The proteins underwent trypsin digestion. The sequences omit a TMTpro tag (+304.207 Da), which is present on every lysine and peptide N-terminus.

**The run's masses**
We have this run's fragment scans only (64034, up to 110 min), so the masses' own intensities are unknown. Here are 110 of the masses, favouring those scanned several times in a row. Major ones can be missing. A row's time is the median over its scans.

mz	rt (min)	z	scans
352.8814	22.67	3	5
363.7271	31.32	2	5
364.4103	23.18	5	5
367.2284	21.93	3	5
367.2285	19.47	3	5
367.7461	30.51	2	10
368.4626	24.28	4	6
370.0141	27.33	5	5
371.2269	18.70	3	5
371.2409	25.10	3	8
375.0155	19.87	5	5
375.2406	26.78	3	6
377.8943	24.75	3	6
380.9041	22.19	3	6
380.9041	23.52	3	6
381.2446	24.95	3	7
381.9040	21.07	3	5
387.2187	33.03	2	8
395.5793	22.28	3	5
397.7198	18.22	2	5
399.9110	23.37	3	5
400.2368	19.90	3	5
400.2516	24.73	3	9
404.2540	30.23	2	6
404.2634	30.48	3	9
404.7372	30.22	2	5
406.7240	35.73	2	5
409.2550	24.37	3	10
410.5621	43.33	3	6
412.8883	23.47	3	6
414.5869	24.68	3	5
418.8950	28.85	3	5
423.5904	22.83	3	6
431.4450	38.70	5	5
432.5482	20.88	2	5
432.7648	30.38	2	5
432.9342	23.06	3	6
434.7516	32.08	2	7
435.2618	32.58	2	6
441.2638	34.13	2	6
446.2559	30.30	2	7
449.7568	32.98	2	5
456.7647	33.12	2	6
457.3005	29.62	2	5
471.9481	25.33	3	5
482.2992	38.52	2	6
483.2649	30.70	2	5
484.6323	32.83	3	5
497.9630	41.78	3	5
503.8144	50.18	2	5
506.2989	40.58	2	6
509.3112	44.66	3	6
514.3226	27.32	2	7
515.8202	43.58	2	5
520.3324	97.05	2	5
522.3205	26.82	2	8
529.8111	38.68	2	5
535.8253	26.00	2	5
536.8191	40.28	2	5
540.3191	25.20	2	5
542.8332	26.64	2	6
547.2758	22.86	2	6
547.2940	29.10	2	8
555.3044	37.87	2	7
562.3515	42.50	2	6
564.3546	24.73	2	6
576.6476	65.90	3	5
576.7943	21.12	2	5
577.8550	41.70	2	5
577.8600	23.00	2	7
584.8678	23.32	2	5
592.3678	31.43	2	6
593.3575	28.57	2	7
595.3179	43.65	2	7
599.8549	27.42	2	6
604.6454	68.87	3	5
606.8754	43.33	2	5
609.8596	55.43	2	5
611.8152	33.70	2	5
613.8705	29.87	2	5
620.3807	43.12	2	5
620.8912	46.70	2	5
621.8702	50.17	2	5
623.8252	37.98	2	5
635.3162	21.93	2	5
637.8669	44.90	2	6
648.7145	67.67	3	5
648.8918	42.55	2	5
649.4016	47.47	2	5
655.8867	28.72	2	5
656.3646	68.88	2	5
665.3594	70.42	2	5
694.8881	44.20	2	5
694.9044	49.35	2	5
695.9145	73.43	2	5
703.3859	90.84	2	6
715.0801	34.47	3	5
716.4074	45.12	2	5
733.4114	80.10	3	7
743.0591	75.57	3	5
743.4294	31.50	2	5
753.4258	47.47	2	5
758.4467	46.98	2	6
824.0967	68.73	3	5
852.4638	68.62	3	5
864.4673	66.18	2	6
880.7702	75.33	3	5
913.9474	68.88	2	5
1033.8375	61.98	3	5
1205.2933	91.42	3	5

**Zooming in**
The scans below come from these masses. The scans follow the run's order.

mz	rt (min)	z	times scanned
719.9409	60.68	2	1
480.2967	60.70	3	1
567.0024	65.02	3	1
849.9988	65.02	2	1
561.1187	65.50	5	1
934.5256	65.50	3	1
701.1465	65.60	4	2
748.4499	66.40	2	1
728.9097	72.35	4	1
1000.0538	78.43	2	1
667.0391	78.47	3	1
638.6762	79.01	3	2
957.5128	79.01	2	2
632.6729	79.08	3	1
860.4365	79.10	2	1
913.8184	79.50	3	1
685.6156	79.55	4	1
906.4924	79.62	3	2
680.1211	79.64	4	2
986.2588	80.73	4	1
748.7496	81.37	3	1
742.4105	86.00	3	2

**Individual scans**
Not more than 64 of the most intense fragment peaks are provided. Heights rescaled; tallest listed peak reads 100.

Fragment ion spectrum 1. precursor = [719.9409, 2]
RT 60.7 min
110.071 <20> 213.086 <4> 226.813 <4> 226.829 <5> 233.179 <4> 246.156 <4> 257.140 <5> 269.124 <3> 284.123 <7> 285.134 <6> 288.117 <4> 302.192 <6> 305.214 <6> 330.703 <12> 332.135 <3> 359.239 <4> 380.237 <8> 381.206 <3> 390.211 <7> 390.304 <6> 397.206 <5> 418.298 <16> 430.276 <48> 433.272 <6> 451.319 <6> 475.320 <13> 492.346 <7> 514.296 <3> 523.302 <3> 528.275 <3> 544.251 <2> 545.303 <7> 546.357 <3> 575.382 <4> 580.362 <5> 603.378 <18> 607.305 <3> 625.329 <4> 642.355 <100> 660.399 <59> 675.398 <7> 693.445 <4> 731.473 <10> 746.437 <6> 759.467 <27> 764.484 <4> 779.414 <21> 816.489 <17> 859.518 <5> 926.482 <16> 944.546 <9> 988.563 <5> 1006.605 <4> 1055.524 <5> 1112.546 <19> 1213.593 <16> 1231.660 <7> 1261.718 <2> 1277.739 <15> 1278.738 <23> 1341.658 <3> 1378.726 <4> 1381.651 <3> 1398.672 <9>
Peak identities:
- tag ion, 305.214
- b(1), 433.272
- y(1), 451.319
- b(2), 546.357
- y(2), 580.362
- b(3), 675.398
- y(3), 693.445
- b(4), 746.437
- y(4), 764.484
- b(5), 859.518
- b(6), 988.563
- y(6), 1006.605
Possible peptides:
1. QLEALEK - high
2. QIEAIEK - very low
Probable co-eluting peptide: LGQGVGQTGEFHPDALAR [z=3] - y(2) 246.156, y(3) 359.239, y(4) 430.276, b(2) 475.320, y(5) 545.303, b(3) 603.378, y(6) 642.355, b(4) 660.399, b(5) 759.467, y(7) 779.414, b(6) 816.489, y(8) 926.482, b(7) 944.546, y(9) 1055.524, y(10) 1112.546, y(11) 1213.593, b(10) 1231.660, y(12) 1341.658, b(11) 1378.726, y(13) 1398.672

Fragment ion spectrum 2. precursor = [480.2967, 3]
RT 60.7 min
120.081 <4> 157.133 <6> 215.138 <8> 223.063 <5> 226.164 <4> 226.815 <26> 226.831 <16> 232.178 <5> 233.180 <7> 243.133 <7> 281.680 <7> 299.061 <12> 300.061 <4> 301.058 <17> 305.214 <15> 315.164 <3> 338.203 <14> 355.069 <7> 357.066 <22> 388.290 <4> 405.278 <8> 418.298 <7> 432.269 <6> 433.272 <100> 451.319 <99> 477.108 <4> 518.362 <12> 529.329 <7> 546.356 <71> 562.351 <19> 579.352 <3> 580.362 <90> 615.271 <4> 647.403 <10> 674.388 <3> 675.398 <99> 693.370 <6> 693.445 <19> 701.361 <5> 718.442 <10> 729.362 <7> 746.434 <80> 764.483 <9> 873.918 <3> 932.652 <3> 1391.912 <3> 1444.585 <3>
The same neutral mass as scan 1, at another charge and at about the same time. Shared peaks include scan 1's b(1), b(2), b(3), b(4), y(1), y(2), y(3) and y(4).
Peak identities:
- LE-CO internal, 215.138
- y(1)++, 226.164
- LE internal, 243.133
- y(2)-H2O++, 281.680
- tag ion, 305.214
- a(1), 405.278
- b(1), 433.272
- y(1), 451.319
- a(2), 518.362
- b(2)-NH3, 529.329
- b(2), 546.356
- y(2)-H2O, 562.351
- y(2), 580.362
- a(3), 647.403
- b(3), 675.398
- y(3), 693.445
- a(4), 718.442
- b(4), 746.434
- y(4), 764.483
Possible peptides:
1. QLEALEK - high
2. QIEAIEK - very low

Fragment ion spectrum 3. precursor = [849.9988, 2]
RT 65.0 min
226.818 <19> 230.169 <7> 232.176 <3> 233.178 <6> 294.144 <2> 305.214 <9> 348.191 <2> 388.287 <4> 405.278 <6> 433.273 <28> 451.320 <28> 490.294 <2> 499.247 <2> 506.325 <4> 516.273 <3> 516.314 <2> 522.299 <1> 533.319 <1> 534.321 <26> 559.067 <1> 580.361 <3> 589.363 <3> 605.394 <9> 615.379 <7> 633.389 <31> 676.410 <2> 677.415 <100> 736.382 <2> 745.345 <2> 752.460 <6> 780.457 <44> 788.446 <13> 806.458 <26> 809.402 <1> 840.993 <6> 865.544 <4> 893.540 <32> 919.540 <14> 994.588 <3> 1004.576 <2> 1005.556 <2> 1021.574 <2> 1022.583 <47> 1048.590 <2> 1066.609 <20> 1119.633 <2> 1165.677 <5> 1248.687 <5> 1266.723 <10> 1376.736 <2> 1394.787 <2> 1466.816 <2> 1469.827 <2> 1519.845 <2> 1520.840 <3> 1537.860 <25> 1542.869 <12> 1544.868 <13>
Peak identities:
- tag ion, 305.214
- TVF internal, 348.191
- a(1), 405.278
- b(1), 433.273
- y(1), 451.320
- a(2), 506.325
- b(2)-H2O, 516.314
- b(2), 534.321
- y(2), 580.361
- a(3), 605.394
- b(3)-H2O, 615.379
- b(3), 633.389
- y(3), 677.415
- a(4), 752.460
- b(4), 780.457
- y(4)-H2O, 788.446
- y(4), 806.458
- prec-H2O++, 840.993
- a(5), 865.544
- b(5), 893.540
- y(5), 919.540
- a(6), 994.588
- b(6)-H2O, 1004.576
- b(6)-NH3, 1005.556
- b(6), 1022.583
- y(6)-H2O, 1048.590
- y(6), 1066.609
- b(7), 1119.633
- y(7), 1165.677
- b(8), 1248.687
- y(8), 1266.723
Possible peptides:
1. QTVFIEPEK - very high

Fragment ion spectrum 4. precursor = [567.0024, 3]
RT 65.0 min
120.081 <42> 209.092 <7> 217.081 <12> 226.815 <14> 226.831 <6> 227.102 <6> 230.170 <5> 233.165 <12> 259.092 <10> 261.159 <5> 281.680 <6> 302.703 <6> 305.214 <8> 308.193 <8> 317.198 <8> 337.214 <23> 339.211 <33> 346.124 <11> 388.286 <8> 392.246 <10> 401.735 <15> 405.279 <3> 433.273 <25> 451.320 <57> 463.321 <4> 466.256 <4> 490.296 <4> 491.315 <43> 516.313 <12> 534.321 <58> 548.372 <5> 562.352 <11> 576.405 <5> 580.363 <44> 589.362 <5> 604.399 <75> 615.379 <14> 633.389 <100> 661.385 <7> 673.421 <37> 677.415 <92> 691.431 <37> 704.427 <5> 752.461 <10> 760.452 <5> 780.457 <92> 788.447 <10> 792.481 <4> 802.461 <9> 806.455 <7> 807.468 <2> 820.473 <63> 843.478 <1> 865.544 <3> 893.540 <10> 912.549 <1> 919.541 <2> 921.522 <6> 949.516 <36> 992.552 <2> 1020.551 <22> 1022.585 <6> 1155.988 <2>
Same neutral mass as scan 3, in a different charge state and at about the same time. The peaks in common include scan 3's b(4), b(5), b(6), y(1), y(2), y(3), y(4) and y(5).
Peak identities:
- immonium F, 120.081
- EP-H2O internal, 209.092
- EP internal, 227.102
- FI-CO internal, 233.165
- FI internal, 261.159
- y(2)-H2O++, 281.680
- tag ion, 305.214
- y(3)++, 339.211
- a(1), 405.279
- b(1), 433.273
- y(1), 451.320
- b(2)-H2O, 516.313
- b(2), 534.321
- y(2)-H2O, 562.352
- y(2), 580.363
- b(3)-H2O, 615.379
- b(3), 633.389
- y(3), 677.415
- a(4), 752.461
- b(4), 780.457
- y(4)-H2O, 788.447
- y(4), 806.455
- a(5), 865.544
- b(5), 893.540
- y(5), 919.541
- b(6), 1022.585
Possible peptides:
1. QTVFIEPEK - very high

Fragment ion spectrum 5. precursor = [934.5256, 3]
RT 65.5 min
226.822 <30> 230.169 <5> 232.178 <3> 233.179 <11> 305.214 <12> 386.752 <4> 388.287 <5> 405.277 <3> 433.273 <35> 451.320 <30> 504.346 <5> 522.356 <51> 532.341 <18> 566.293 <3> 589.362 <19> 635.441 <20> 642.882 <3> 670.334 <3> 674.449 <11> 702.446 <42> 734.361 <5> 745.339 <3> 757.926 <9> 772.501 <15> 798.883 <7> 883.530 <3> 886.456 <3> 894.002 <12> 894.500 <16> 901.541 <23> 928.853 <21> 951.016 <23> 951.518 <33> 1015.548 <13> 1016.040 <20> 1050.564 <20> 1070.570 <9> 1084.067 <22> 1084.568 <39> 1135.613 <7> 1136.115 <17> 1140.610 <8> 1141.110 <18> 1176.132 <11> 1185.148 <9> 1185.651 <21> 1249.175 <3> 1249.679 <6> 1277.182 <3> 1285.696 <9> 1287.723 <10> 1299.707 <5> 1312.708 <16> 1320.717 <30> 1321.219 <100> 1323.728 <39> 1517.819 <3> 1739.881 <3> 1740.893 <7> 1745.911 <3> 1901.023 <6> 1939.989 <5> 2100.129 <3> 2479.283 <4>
Peak identities:
- tag ion, 305.214
- y(4)++, 386.752
- a(1), 405.277
- b(1), 433.273
- y(1), 451.320
- a(2), 504.346
- y(2), 522.356
- b(2), 532.341
- b(3), 589.362
- y(3), 635.441
- b(9)++, 642.882
- a(4), 674.449
- b(4), 702.446
- b(11)++, 757.926
- y(4), 772.501
- y(5)-H2O, 883.530
- y(13)++, 894.002
- y(13)++ isotope, 894.500
- y(5), 901.541
- prec-NH3+++, 928.853
- b(15)++, 951.016
- b(15)++ isotope, 951.518
- y(16)++, 1050.564
- b(17)++, 1084.067
- b(17)++ isotope, 1084.568
- y(18)++, 1135.613
- y(18)++ isotope, 1136.115
- b(18)++, 1140.610
- b(18)++ isotope, 1141.110
- b(19)++, 1176.132
- y(19)++, 1185.148
- y(19)++ isotope, 1185.651
- y(9), 1287.723
- y(11), 1517.819
- b(15), 1901.023
- y(16), 2100.129
Possible peptides:
1. QVGIPSELRTEGLTDEHIAK - very high

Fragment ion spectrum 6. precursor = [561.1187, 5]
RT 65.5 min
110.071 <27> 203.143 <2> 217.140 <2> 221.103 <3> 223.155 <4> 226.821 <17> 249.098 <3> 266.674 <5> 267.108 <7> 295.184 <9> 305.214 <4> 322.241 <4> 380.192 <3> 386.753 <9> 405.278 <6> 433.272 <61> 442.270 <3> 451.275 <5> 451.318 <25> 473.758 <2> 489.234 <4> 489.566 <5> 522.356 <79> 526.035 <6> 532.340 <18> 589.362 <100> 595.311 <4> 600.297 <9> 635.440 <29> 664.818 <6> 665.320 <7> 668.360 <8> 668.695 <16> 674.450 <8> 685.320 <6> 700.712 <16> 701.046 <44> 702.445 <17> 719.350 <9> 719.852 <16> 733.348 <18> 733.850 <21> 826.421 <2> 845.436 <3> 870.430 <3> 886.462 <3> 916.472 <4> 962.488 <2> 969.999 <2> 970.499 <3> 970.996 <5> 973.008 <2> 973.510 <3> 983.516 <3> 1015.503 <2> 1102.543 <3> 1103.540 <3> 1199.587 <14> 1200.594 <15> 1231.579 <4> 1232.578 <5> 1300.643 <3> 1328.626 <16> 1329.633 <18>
The same neutral mass as scan 5, in a different charge state and at about the same time. Shared peaks include that scan's b(1), b(2), b(3), b(4), y(1), y(2), y(3) and y(4)++.
Peak identities:
- immonium H, 110.071
- EH-H2O internal, 249.098
- EH internal, 267.108
- tag ion, 305.214
- EHI internal, 380.192
- y(4)++, 386.753
- a(1), 405.278
- b(1), 433.272
- y(5)-H2O++, 442.270
- y(5)++, 451.275
- y(1), 451.318
- y(2), 522.356
- b(2), 532.340
- b(3), 589.362
- y(3), 635.440
- y(15)+++, 668.360
- y(15)+++ isotope, 668.695
- a(4), 674.450
- y(16)+++, 700.712
- b(4), 702.445
Possible peptides:
1. QVGIPSELRTEGLTDEHIAK - very high

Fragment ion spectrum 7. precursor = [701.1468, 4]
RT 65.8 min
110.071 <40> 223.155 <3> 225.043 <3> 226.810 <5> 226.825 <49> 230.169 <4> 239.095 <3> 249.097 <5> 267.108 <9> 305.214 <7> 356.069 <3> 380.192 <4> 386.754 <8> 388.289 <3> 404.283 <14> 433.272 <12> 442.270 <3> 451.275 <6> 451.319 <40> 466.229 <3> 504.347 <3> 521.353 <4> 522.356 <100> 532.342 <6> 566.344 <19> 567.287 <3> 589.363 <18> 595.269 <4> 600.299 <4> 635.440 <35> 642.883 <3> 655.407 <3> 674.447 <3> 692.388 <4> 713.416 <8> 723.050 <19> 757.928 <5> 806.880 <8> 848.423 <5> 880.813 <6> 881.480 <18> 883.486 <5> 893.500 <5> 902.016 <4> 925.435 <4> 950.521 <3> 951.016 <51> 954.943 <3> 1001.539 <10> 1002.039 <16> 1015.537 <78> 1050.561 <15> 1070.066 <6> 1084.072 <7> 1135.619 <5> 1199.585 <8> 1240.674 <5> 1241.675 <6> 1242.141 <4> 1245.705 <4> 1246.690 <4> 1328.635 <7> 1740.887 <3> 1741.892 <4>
Same neutral mass as scan 6, at another charge and at about the same time. Shared peaks include that scan's b(1), b(2), b(3), y(1), y(2), y(3), y(4)++ and y(5)++.
Peak identities:
- immonium H, 110.071
- EH-H2O internal, 249.097
- EH internal, 267.108
- tag ion, 305.214
- EHI internal, 380.192
- y(4)++, 386.754
- b(1), 433.272
- y(5)-H2O++, 442.270
- y(5)++, 451.275
- y(1), 451.319
- a(2), 504.347
- y(2), 522.356
- b(2), 532.342
- b(3), 589.363
- y(3), 635.440
- b(9)++, 642.883
- b(17)+++, 723.050
- b(11)++, 757.928
- b(14)++, 893.500
- b(15)++, 951.016
- y(15)++, 1002.039
- b(16)++, 1015.537
- y(16)++, 1050.561
- b(17)++, 1084.072
- y(18)++, 1135.619
Possible peptides:
1. QVGIPSELRTEGLTDEHIAK - very high

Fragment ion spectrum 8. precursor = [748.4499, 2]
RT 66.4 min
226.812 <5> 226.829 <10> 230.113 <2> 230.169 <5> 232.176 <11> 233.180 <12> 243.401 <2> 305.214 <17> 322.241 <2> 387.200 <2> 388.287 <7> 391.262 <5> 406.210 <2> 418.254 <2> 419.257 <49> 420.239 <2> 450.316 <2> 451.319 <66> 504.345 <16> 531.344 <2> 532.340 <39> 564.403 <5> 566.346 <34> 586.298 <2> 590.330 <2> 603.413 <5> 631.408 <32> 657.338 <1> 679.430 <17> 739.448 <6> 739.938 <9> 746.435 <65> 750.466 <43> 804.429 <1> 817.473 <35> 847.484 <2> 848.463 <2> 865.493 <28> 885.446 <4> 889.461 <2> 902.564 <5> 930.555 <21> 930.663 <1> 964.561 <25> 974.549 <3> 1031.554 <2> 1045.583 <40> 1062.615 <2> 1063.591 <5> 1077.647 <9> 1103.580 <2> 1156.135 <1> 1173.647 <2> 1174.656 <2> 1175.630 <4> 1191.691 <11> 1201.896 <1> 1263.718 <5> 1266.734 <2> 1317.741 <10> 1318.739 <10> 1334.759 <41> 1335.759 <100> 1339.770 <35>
Peak identities:
- tag ion, 305.214
- a(1), 391.262
- b(1), 419.257
- y(1), 451.319
- a(2), 504.345
- b(2), 532.340
- y(2), 566.346
- a(3), 603.413
- b(3), 631.408
- y(3), 679.430
- prec-H2O++, 739.448
- prec-NH3++, 739.938
- b(4), 746.435
- y(4), 750.466
- b(5), 817.473
- y(5)-H2O, 847.484
- y(5)-NH3, 848.463
- y(5), 865.493
- a(6), 902.564
- b(6), 930.555
- y(6), 964.561
- b(7), 1045.583
- y(7), 1077.647
Possible peptides:
1. NIVDAIDK - very high

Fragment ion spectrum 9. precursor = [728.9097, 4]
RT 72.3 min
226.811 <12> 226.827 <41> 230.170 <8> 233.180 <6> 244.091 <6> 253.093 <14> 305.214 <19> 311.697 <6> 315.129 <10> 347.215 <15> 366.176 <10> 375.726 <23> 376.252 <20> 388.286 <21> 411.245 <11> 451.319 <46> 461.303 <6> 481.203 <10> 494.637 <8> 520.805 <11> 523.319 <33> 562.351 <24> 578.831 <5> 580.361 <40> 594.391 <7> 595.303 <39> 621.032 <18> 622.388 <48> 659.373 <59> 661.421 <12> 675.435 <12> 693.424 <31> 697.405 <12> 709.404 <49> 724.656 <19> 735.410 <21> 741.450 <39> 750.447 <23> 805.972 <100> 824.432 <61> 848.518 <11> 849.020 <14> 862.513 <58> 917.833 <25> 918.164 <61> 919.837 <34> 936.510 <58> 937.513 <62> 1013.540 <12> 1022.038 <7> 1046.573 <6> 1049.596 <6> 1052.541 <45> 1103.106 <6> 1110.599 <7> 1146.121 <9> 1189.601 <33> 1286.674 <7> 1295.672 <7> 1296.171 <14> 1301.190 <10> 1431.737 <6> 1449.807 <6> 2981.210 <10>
Peak identities:
- GAD internal, 244.091
- HD internal, 253.093
- tag ion, 305.214
- AGAD internal, 315.129
- IHD internal, 366.176
- b(1), 376.252
- y(1), 451.319
- HDLD internal, 481.203
- b(2), 523.319
- y(2)-H2O, 562.351
- y(2), 580.361
- a(3), 594.391
- y(7)++, 595.303
- b(12)+++, 621.032
- b(3), 622.388
- b(13)+++, 659.373
- DIK internal, 661.421
- IKE internal, 675.435
- b(4), 693.424
- y(3), 709.404
- prec-NH3++++, 724.656
- b(15)+++, 735.410
- b(9)++, 741.450
- b(5), 750.447
- b(10)++, 805.972
- y(4), 824.432
- b(11)++, 862.513
- b(7), 936.510
- y(5), 937.513
- y(12)++, 1046.573
- b(8), 1049.596
- y(6), 1052.541
- y(14)++, 1110.599
- y(15)++, 1146.121
- y(7), 1189.601
- y(9), 1431.737
Possible peptides:
1. AFVAGADIKEIHDLDEEK - very high

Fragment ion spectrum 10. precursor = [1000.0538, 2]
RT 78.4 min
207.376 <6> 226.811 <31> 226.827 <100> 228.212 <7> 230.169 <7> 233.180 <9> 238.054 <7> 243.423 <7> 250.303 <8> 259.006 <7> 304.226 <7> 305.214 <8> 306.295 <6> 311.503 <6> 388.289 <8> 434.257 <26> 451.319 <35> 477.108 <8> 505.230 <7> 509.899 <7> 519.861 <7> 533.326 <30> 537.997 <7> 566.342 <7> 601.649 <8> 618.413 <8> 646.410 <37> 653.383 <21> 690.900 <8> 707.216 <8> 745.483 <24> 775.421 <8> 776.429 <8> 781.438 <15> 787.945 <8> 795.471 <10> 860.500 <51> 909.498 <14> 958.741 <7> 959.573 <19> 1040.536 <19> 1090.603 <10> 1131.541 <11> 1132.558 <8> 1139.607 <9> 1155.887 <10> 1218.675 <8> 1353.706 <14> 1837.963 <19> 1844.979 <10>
Peak identities:
- tag ion, 305.214
- b(1), 434.257
- y(1), 451.319
- b(2), 533.326
- y(2), 566.342
- a(3), 618.413
- b(3), 646.410
- y(3), 653.383
- b(4), 745.483
- y(5), 781.438
- b(5), 860.500
- y(6), 909.498
- b(6), 959.573
- y(7), 1040.536
- b(7), 1090.603
- y(8), 1139.607
- b(8), 1218.675
- y(10), 1353.706
Possible peptides:
1. EVIVDVMQGASDK - very high

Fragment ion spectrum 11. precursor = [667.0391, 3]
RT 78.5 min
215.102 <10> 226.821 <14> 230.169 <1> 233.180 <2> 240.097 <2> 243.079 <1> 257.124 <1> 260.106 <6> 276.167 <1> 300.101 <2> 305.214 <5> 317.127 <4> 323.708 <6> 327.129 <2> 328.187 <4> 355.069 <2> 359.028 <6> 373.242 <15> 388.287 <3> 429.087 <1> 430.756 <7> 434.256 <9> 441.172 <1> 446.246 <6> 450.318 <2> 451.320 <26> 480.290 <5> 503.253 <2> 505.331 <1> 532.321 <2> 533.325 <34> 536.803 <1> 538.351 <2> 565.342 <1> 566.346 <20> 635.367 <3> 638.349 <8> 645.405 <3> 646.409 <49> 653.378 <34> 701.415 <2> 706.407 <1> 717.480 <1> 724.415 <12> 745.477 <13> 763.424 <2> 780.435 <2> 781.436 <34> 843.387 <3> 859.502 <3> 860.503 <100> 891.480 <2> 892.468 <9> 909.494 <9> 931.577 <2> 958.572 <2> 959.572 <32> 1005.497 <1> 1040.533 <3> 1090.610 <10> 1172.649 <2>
Same neutral mass as scan 10, at another charge and at about the same time. Recurring here: that scan's b(6), b(7), y(1), y(2), y(3), y(5), y(6) and y(7).
Peak identities:
- VD internal, 215.102
- QGA internal, 257.124
- MQ internal, 260.106
- tag ion, 305.214
- MQG internal, 317.127
- IVD internal, 328.187
- b(1), 434.256
- y(6)-H2O++, 446.246
- y(1), 451.320
- a(2), 505.331
- b(2), 533.325
- y(2), 566.346
- y(3)-H2O, 635.367
- b(3), 646.409
- y(3), 653.378
- y(4)-H2O, 706.407
- a(4), 717.480
- y(4), 724.415
- b(4), 745.477
- y(5)-H2O, 763.424
- y(5), 781.436
- b(5), 860.503
- y(6)-H2O, 891.480
- y(6)-NH3, 892.468
- y(6), 909.494
- a(6), 931.577
- b(6), 959.572
- y(7), 1040.533
- b(7), 1090.610
Possible peptides:
1. EVIVDVMQGASDK - very high

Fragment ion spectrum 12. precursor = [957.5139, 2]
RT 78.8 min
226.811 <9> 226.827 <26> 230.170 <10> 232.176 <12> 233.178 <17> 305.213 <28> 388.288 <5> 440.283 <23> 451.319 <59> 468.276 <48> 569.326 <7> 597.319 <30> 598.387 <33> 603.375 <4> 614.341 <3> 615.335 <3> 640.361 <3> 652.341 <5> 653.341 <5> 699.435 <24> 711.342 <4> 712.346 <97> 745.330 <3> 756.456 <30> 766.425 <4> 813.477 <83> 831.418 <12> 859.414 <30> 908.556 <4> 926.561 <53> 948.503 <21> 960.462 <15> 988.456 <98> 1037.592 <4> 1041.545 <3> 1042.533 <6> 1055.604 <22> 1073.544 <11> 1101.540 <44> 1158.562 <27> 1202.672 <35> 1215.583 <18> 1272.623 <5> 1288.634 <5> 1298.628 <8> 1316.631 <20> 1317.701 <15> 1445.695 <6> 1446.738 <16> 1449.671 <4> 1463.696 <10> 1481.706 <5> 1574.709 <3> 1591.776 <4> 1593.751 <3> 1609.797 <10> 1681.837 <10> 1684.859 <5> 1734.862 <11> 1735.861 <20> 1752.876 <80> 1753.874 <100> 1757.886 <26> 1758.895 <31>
Peak identities:
- tag ion, 305.213
- a(1), 440.283
- y(1), 451.319
- b(1), 468.276
- a(2), 569.326
- b(2), 597.319
- y(2), 598.387
- y(3), 699.435
- b(3), 712.346
- y(4), 756.456
- y(5), 813.477
- a(4), 831.418
- b(4), 859.414
- y(6)-H2O, 908.556
- y(6), 926.561
- prec-H2O++, 948.503
- a(5), 960.462
- b(5), 988.456
- y(7)-H2O, 1037.592
- y(7), 1055.604
- a(6), 1073.544
- b(6), 1101.540
- b(7), 1158.562
- y(8), 1202.672
- b(8), 1215.583
- a(9), 1288.634
- b(9)-H2O, 1298.628
- b(9), 1316.631
- y(9), 1317.701
- b(10)-H2O, 1445.695
- y(10), 1446.738
- b(10), 1463.696
Possible peptides:
1. YEDFELGGTFK - very high

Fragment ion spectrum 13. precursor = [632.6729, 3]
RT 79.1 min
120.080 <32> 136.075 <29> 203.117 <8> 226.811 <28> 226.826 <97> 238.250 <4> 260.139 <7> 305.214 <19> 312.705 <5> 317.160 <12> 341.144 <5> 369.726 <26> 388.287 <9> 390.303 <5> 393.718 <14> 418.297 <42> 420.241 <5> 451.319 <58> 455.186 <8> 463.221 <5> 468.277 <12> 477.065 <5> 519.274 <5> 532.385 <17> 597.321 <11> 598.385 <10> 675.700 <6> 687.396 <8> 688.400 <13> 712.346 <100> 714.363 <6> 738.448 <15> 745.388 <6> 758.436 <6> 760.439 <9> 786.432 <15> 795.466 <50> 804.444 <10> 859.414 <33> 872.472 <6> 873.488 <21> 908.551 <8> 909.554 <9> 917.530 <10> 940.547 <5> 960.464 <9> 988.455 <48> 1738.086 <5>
Against scan 12, the neutral mass is about 18.02 Da lighter. Shared peaks include that scan's b(1), b(2), b(3), b(4), b(5), y(1) and y(2). Shifted by that mass: scan 12's y(4) to 738.448, y(5) to 795.466, y(6) to 908.551.
Peak identities:
- immonium F, 120.080
- immonium Y, 136.075
- tag ion, 305.214
- y(4)++, 369.726
- y(1), 451.319
- b(1), 468.277
- b(2), 597.321
- y(2), 598.385
- b(3), 712.346
- y(4), 738.448
- y(5), 795.466
- b(4), 859.414
- y(6), 908.551
- y(6) isotope, 909.554
- a(5), 960.464
- b(5), 988.455
Possible peptides:
1. YEDFELGGT(-h2o)FK - high

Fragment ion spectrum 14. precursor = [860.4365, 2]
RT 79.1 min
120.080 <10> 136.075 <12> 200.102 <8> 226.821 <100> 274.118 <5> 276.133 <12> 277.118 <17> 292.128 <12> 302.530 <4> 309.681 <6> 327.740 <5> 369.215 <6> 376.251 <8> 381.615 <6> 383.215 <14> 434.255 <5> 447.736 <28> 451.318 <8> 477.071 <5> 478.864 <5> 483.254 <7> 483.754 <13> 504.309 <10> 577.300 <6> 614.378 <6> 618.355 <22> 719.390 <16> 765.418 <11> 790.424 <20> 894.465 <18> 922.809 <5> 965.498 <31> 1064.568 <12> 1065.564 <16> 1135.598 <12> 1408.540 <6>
Peak identities:
- immonium F, 120.080
- immonium Y, 136.075
- y(2)-H2O, 276.133
- y(2)-NH3, 277.118
- b(1), 376.251
- b(2), 504.309
- b(3), 618.355
- b(4), 765.418
- b(5), 894.465
- b(6), 965.498
- b(7), 1064.568
- b(7) isotope, 1065.564
- b(8), 1135.598
Possible peptides:
1. AQNFEAVAQYQF - very high

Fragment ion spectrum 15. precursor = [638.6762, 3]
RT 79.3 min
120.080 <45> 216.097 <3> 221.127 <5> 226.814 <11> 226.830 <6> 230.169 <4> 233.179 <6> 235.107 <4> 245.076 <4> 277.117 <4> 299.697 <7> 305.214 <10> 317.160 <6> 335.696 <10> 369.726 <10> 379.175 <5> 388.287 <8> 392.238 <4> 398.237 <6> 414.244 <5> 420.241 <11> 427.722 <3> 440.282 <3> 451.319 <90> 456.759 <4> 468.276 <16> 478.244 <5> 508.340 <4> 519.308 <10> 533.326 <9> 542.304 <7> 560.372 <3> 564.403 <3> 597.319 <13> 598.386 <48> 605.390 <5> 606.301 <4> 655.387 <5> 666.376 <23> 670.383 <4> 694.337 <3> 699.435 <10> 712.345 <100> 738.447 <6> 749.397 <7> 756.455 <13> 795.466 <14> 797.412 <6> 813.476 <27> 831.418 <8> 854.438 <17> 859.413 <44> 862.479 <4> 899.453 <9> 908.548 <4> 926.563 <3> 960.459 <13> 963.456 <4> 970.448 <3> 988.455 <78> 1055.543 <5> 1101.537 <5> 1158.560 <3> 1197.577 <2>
The same neutral mass as scan 12, at another charge. Recurring here: that scan's b(6), b(7), y(1), y(2), y(3), y(4), y(5) and y(6).
Peak identities:
- immonium F, 120.080
- GGT internal, 216.097
- ED internal, 245.076
- FE internal, 277.117
- y(2)++, 299.697
- tag ion, 305.214
- y(4)-H2O++, 369.726
- y(5)-H2O++, 398.237
- a(1), 440.282
- y(1), 451.319
- b(1), 468.276
- b(2), 597.319
- y(2), 598.386
- b(3)-H2O, 694.337
- y(3), 699.435
- b(3), 712.345
- y(4)-H2O, 738.447
- y(4), 756.455
- y(5)-H2O, 795.466
- y(5), 813.476
- a(4), 831.418
- b(4), 859.413
- y(6)-H2O, 908.548
- y(6), 926.563
- a(5), 960.459
- b(5)-H2O, 970.448
- b(5), 988.455
- b(6), 1101.537
- b(7), 1158.560
- b(8)-H2O, 1197.577
Possible peptides:
1. YEDFELGGTFK - very high
Probable co-eluting peptide: DVFMGVDELQVGM(ox)R [z=3] - y(3) 379.175, y(4) 478.244, b(2) 519.308, y(5) 606.301, b(3) 666.376, b(4) 797.412, b(5) 854.438, y(8) 963.456

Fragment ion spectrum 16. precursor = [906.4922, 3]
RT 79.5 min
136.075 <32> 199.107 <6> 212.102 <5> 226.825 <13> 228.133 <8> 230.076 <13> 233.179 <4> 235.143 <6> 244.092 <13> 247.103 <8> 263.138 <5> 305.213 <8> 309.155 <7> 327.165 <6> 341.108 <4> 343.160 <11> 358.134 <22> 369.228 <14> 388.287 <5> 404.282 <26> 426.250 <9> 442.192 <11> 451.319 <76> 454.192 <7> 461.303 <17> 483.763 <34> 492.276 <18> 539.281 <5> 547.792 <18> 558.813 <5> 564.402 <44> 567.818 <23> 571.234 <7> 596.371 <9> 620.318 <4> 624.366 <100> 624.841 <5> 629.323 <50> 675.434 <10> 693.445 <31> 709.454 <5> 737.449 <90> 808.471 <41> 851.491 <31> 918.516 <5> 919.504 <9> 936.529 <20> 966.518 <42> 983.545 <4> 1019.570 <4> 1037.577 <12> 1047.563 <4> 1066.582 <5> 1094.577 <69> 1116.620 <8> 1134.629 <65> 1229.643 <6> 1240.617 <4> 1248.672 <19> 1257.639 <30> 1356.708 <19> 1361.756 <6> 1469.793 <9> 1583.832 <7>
Peak identities:
- immonium Y, 136.075
- PT internal, 199.107
- NP internal, 212.102
- IN internal, 228.133
- ND internal, 230.076
- YV-CO internal, 235.143
- DQ internal, 244.092
- YV internal, 263.138
- tag ion, 305.213
- PTQ-H2O internal, 309.155
- PTQ internal, 327.165
- IND internal, 343.160
- NDQ internal, 358.134
- b(1), 404.282
- PTQD internal, 442.192
- y(1), 451.319
- b(2), 461.303
- y(7)-H2O++, 558.813
- y(2), 564.402
- y(7)++, 567.818
- PTQDE internal, 571.234
- a(3), 596.371
- b(3), 624.366
- y(8)++, 624.841
- y(3)-H2O, 675.434
- y(3), 693.445
- a(4), 709.454
- b(4), 737.449
- y(4), 808.471
- b(5), 851.491
- y(5)-H2O, 918.516
- y(5)-NH3, 919.504
- y(5), 936.529
- b(6), 966.518
- y(6)-H2O, 1019.570
- y(6), 1037.577
- a(7), 1066.582
- b(7), 1094.577
- y(7)-H2O, 1116.620
- y(7), 1134.629
- a(8), 1229.643
- b(8)-NH3, 1240.617
- y(8), 1248.672
- b(8), 1257.639
- b(9), 1356.708
- y(9), 1361.756
- b(10), 1469.793
- b(11), 1583.832
Possible peptides:
1. VGYINDQYVLNPTQDELK - very high

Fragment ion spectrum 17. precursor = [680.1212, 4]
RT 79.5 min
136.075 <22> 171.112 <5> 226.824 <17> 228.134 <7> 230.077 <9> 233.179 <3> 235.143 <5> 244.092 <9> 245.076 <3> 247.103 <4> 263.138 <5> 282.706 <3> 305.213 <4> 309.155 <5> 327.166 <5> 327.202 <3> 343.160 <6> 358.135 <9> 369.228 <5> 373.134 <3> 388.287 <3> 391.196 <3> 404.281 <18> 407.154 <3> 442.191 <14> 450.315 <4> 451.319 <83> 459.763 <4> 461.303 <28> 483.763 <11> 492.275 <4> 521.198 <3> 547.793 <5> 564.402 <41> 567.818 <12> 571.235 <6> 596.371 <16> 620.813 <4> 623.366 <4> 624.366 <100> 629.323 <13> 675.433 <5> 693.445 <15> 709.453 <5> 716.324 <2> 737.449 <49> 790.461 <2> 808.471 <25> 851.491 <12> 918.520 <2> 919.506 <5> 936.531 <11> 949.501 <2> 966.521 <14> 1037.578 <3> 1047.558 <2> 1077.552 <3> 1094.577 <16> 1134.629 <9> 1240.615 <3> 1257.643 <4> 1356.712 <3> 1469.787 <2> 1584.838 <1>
Same neutral mass as scan 16, at another charge and at about the same time. Recurring here: that scan's y(1), y(2), y(3), y(4), y(5), y(6), y(7) and y(7)++.
Peak identities:
- immonium Y, 136.075
- IN internal, 228.134
- ND internal, 230.077
- YV-CO internal, 235.143
- DQ internal, 244.092
- DE internal, 245.076
- YV internal, 263.138
- y(2)++, 282.706
- tag ion, 305.213
- PTQ-H2O internal, 309.155
- PTQ internal, 327.166
- VLN internal, 327.202
- IND internal, 343.160
- NDQ internal, 358.135
- QDE internal, 373.134
- YIN internal, 391.196
- b(1), 404.281
- DQY internal, 407.154
- PTQD internal, 442.191
- y(1), 451.319
- y(5)-H2O++, 459.763
- b(2), 461.303
- NDQY internal, 521.198
- y(2), 564.402
- y(7)++, 567.818
- PTQDE internal, 571.235
- a(3), 596.371
- b(3), 624.366
- y(3)-H2O, 675.433
- y(3), 693.445
- a(4), 709.453
- b(4), 737.449
- y(4)-H2O, 790.461
- y(4), 808.471
- b(5), 851.491
- y(5)-H2O, 918.520
- y(5)-NH3, 919.506
- y(5), 936.531
- b(6)-NH3, 949.501
- b(6), 966.521
- y(6), 1037.578
- y(15)++, 1047.558
- b(7)-NH3, 1077.552
- b(7), 1094.577
- y(7), 1134.629
- b(8)-NH3, 1240.615
- b(8), 1257.643
- b(9), 1356.712
- b(10), 1469.787
Possible peptides:
1. VGYINDQYVLNPTQDELK - very high

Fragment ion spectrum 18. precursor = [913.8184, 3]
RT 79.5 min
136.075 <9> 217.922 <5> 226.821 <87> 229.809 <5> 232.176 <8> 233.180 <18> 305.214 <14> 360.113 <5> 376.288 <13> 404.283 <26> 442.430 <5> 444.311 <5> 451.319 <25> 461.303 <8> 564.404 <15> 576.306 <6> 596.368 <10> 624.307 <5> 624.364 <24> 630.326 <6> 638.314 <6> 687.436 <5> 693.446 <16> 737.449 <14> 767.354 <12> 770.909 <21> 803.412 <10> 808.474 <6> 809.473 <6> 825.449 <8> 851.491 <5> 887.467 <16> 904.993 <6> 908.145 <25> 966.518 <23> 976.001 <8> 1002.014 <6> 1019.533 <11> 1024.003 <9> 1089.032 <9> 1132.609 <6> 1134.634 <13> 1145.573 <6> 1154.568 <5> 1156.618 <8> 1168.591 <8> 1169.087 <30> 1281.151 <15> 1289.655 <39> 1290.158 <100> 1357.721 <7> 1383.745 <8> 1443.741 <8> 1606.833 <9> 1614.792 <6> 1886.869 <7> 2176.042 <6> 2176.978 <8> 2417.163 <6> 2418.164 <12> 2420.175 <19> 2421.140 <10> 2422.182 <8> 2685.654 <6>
Against scan 17, this peptide measures about 21.98 Da heavier. Shared peaks include scan 17's b(2), b(3), b(4), b(5), b(6), y(1), y(2) and y(3). Shifted by that mass: scan 17's y(7) to 1156.618.
Peak identities:
- immonium Y, 136.075
- tag ion, 305.214
- a(1), 376.288
- b(1), 404.283
- y(1), 451.319
- b(2), 461.303
- y(2), 564.404
- a(3), 596.368
- b(3), 624.364
- y(3), 693.446
- b(4), 737.449
- b(5), 851.491
- y(12)++, 887.467
- prec-NH3+++, 908.145
- b(6), 966.518
- y(14)++, 1002.014
- y(7), 1156.618
- y(17)++, 1168.591
- y(9), 1383.745
- b(16), 2176.042
Possible peptides:
1. VGYINDQYVLNPTQDELK plus a sodium ion in place of a proton (+21.982 Da), site not determined - high

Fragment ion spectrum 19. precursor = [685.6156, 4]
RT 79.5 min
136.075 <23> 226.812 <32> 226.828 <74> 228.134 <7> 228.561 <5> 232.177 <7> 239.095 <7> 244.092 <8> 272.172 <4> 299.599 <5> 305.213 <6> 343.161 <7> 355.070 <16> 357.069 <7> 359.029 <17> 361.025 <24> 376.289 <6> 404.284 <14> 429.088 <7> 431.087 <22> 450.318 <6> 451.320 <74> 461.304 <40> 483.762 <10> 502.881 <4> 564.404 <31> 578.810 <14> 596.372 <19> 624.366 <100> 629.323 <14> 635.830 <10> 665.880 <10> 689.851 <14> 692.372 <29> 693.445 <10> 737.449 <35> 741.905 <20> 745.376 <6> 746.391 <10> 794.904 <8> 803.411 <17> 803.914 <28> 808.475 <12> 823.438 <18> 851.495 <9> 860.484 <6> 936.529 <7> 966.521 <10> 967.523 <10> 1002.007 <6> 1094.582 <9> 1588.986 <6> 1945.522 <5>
The same neutral mass and time as scan 18, whose b(2), b(3), b(4), b(5), b(6), y(2), y(3) and y(14)++ recur. So this is probably the same peptide, although on its own this scan gives no match.
Peak identities: -
Possible peptides: unknown

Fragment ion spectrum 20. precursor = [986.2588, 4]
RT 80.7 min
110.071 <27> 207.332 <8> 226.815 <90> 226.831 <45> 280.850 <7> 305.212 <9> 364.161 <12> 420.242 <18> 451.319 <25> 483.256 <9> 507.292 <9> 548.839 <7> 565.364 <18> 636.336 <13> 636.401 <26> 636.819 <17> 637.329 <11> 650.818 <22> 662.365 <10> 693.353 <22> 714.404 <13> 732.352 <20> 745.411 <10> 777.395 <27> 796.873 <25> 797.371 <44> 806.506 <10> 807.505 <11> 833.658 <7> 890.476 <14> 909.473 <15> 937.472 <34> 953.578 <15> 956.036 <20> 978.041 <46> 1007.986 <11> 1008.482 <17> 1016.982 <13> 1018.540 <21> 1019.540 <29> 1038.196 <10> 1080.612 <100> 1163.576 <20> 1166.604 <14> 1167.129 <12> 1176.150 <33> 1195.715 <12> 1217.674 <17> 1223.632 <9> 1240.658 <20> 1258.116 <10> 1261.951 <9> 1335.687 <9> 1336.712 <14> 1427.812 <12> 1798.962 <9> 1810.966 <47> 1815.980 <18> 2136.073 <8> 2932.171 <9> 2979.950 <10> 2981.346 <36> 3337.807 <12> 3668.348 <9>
Peak identities:
- immonium H, 110.071
- tag ion, 305.212
- PEH internal, 364.161
- PLGTN internal, 483.256
- b(2), 507.292
- b(3), 636.336
- b(9)++, 650.818
- b(4), 693.353
- y(13)++, 714.404
- b(10)++, 732.352
- b(11)++, 796.873
- b(11)++ isotope, 797.371
- b(6), 937.472
- b(15)-H2O++, 1007.986
- b(15)-H2O++ isotope, 1008.482
- b(15)++, 1016.982
- y(10), 1080.612
- b(8), 1163.576
- y(22)-NH3++, 1167.129
- y(11), 1217.674
- b(31)+++, 1223.632
- b(20)++, 1258.116
- y(13), 1427.812
Possible peptides:
1. MAEGPFPEHYEPIETPLGTNPLHPNVVSNPVVR - high
Probable co-eluting peptide: DLEDLQFGIANK [z=2] - y(1) 451.319, y(2) 565.364, y(3) 636.401, b(3) 662.365, b(4) 777.395, y(5) 806.506, b(5) 890.476, y(6) 953.578, b(6) 1018.540

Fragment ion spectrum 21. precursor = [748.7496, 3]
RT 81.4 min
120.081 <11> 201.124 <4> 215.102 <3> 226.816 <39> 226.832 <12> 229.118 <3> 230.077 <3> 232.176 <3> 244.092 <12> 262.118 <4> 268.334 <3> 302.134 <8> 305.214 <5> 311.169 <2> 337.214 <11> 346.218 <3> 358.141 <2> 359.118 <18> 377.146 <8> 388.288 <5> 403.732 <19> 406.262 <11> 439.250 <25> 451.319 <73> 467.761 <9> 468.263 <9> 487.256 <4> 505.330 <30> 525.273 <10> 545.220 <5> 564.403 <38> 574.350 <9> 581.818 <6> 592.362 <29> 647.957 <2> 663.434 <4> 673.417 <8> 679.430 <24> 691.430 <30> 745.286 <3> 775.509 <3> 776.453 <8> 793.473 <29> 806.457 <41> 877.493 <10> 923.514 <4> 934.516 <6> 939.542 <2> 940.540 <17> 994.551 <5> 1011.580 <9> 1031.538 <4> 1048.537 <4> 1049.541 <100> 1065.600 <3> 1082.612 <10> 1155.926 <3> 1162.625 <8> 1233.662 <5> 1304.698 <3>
Peak identities:
- immonium F, 120.081
- DI-CO internal, 201.124
- VD internal, 215.102
- DI internal, 229.118
- ND internal, 230.077
- DAG internal, 244.092
- FN internal, 262.118
- SVD internal, 302.134
- tag ion, 305.214
- DAGD internal, 359.118
- FND internal, 377.146
- b(1), 406.262
- y(1), 451.319
- b(2), 505.330
- y(2), 564.403
- b(3)-H2O, 574.350
- b(3), 592.362
- a(4), 663.434
- b(4)-H2O, 673.417
- y(3), 679.430
- b(4), 691.430
- y(4)-NH3, 776.453
- y(4), 793.473
- b(5), 806.457
- b(6), 877.493
- y(5)-NH3, 923.514
- b(7), 934.516
- y(5), 940.540
- y(6)-NH3, 994.551
- y(6), 1011.580
- b(8)-H2O, 1031.538
- b(8), 1049.541
- y(7), 1082.612
- b(9), 1162.625
- b(10), 1233.662
- b(11), 1304.698
Possible peptides:
1. TVSVDAGDIAAFNDLK - very high

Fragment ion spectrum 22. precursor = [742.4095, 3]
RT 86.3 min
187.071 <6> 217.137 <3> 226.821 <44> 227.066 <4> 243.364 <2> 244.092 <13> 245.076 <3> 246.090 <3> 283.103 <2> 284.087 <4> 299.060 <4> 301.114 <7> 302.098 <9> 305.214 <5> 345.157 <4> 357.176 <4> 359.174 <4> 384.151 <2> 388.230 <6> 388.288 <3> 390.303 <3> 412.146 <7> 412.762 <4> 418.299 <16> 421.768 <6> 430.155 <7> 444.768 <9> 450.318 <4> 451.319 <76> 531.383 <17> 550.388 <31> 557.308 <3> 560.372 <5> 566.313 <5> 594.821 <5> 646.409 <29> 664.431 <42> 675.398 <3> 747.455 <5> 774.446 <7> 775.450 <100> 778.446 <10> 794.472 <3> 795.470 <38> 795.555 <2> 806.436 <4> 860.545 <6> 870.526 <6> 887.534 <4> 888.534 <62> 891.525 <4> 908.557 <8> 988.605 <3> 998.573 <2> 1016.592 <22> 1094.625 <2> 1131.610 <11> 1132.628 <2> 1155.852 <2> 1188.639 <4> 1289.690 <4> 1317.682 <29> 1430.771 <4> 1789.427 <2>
Peak identities:
- GE internal, 187.071
- DE-H2O internal, 227.066
- QD internal, 244.092
- DE internal, 245.076
- MN internal, 246.090
- DGE-H2O internal, 284.087
- QDG internal, 301.114
- DGE internal, 302.098
- tag ion, 305.214
- MNV internal, 345.157
- IQD internal, 357.176
- IMN internal, 359.174
- a(1), 390.303
- b(1), 418.299
- QDGE internal, 430.155
- y(1), 451.319
- b(2), 531.383
- y(2), 550.388
- b(3), 646.409
- y(3), 664.431
- a(4), 747.455
- b(4), 775.450
- y(4)-NH3, 778.446
- y(4), 795.470
- a(5), 860.545
- b(5)-H2O, 870.526
- b(5), 888.534
- y(5)-NH3, 891.525
- y(5), 908.557
- a(6), 988.605
- b(6)-H2O, 998.573
- b(6), 1016.592
- y(7), 1094.625
- b(7), 1131.610
- b(8), 1188.639
- a(9), 1289.690
- b(9), 1317.682
- b(10), 1430.771
Possible peptides:
1. LLDEIQDGEIMNVK - high

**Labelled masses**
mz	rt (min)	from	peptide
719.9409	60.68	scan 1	QLEALEK
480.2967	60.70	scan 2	QLEALEK
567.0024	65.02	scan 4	QTVFIEPEK
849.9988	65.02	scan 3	QTVFIEPEK
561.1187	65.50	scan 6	QVGIPSELRTEGLTDEHIAK
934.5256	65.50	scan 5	QVGIPSELRTEGLTDEHIAK
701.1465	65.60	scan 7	QVGIPSELRTEGLTDEHIAK
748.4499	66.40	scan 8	NIVDAIDK
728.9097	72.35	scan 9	AFVAGADIKEIHDLDEEK
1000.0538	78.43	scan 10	EVIVDVMQGASDK
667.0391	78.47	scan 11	EVIVDVMQGASDK
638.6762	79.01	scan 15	YEDFELGGTFK
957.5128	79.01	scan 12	YEDFELGGTFK
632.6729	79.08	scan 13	YEDFELGGT(-h2o)FK
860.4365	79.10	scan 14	AQNFEAVAQYQF
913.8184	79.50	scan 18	VGYINDQYVLNPTQDELK + a sodium ion in place of a proton (+21.982 Da) (site open)
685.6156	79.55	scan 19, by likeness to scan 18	VGYINDQYVLNPTQDELK and a sodium ion in place of a proton (+21.982 Da), position not fixed by the fragments
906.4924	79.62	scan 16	VGYINDQYVLNPTQDELK
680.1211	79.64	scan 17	VGYINDQYVLNPTQDELK
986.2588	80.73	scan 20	MAEGPFPEHYEPIETPLGTNPLHPNVVSNPVVR
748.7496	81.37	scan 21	TVSVDAGDIAAFNDLK
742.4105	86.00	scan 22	LLDEIQDGEIMNVK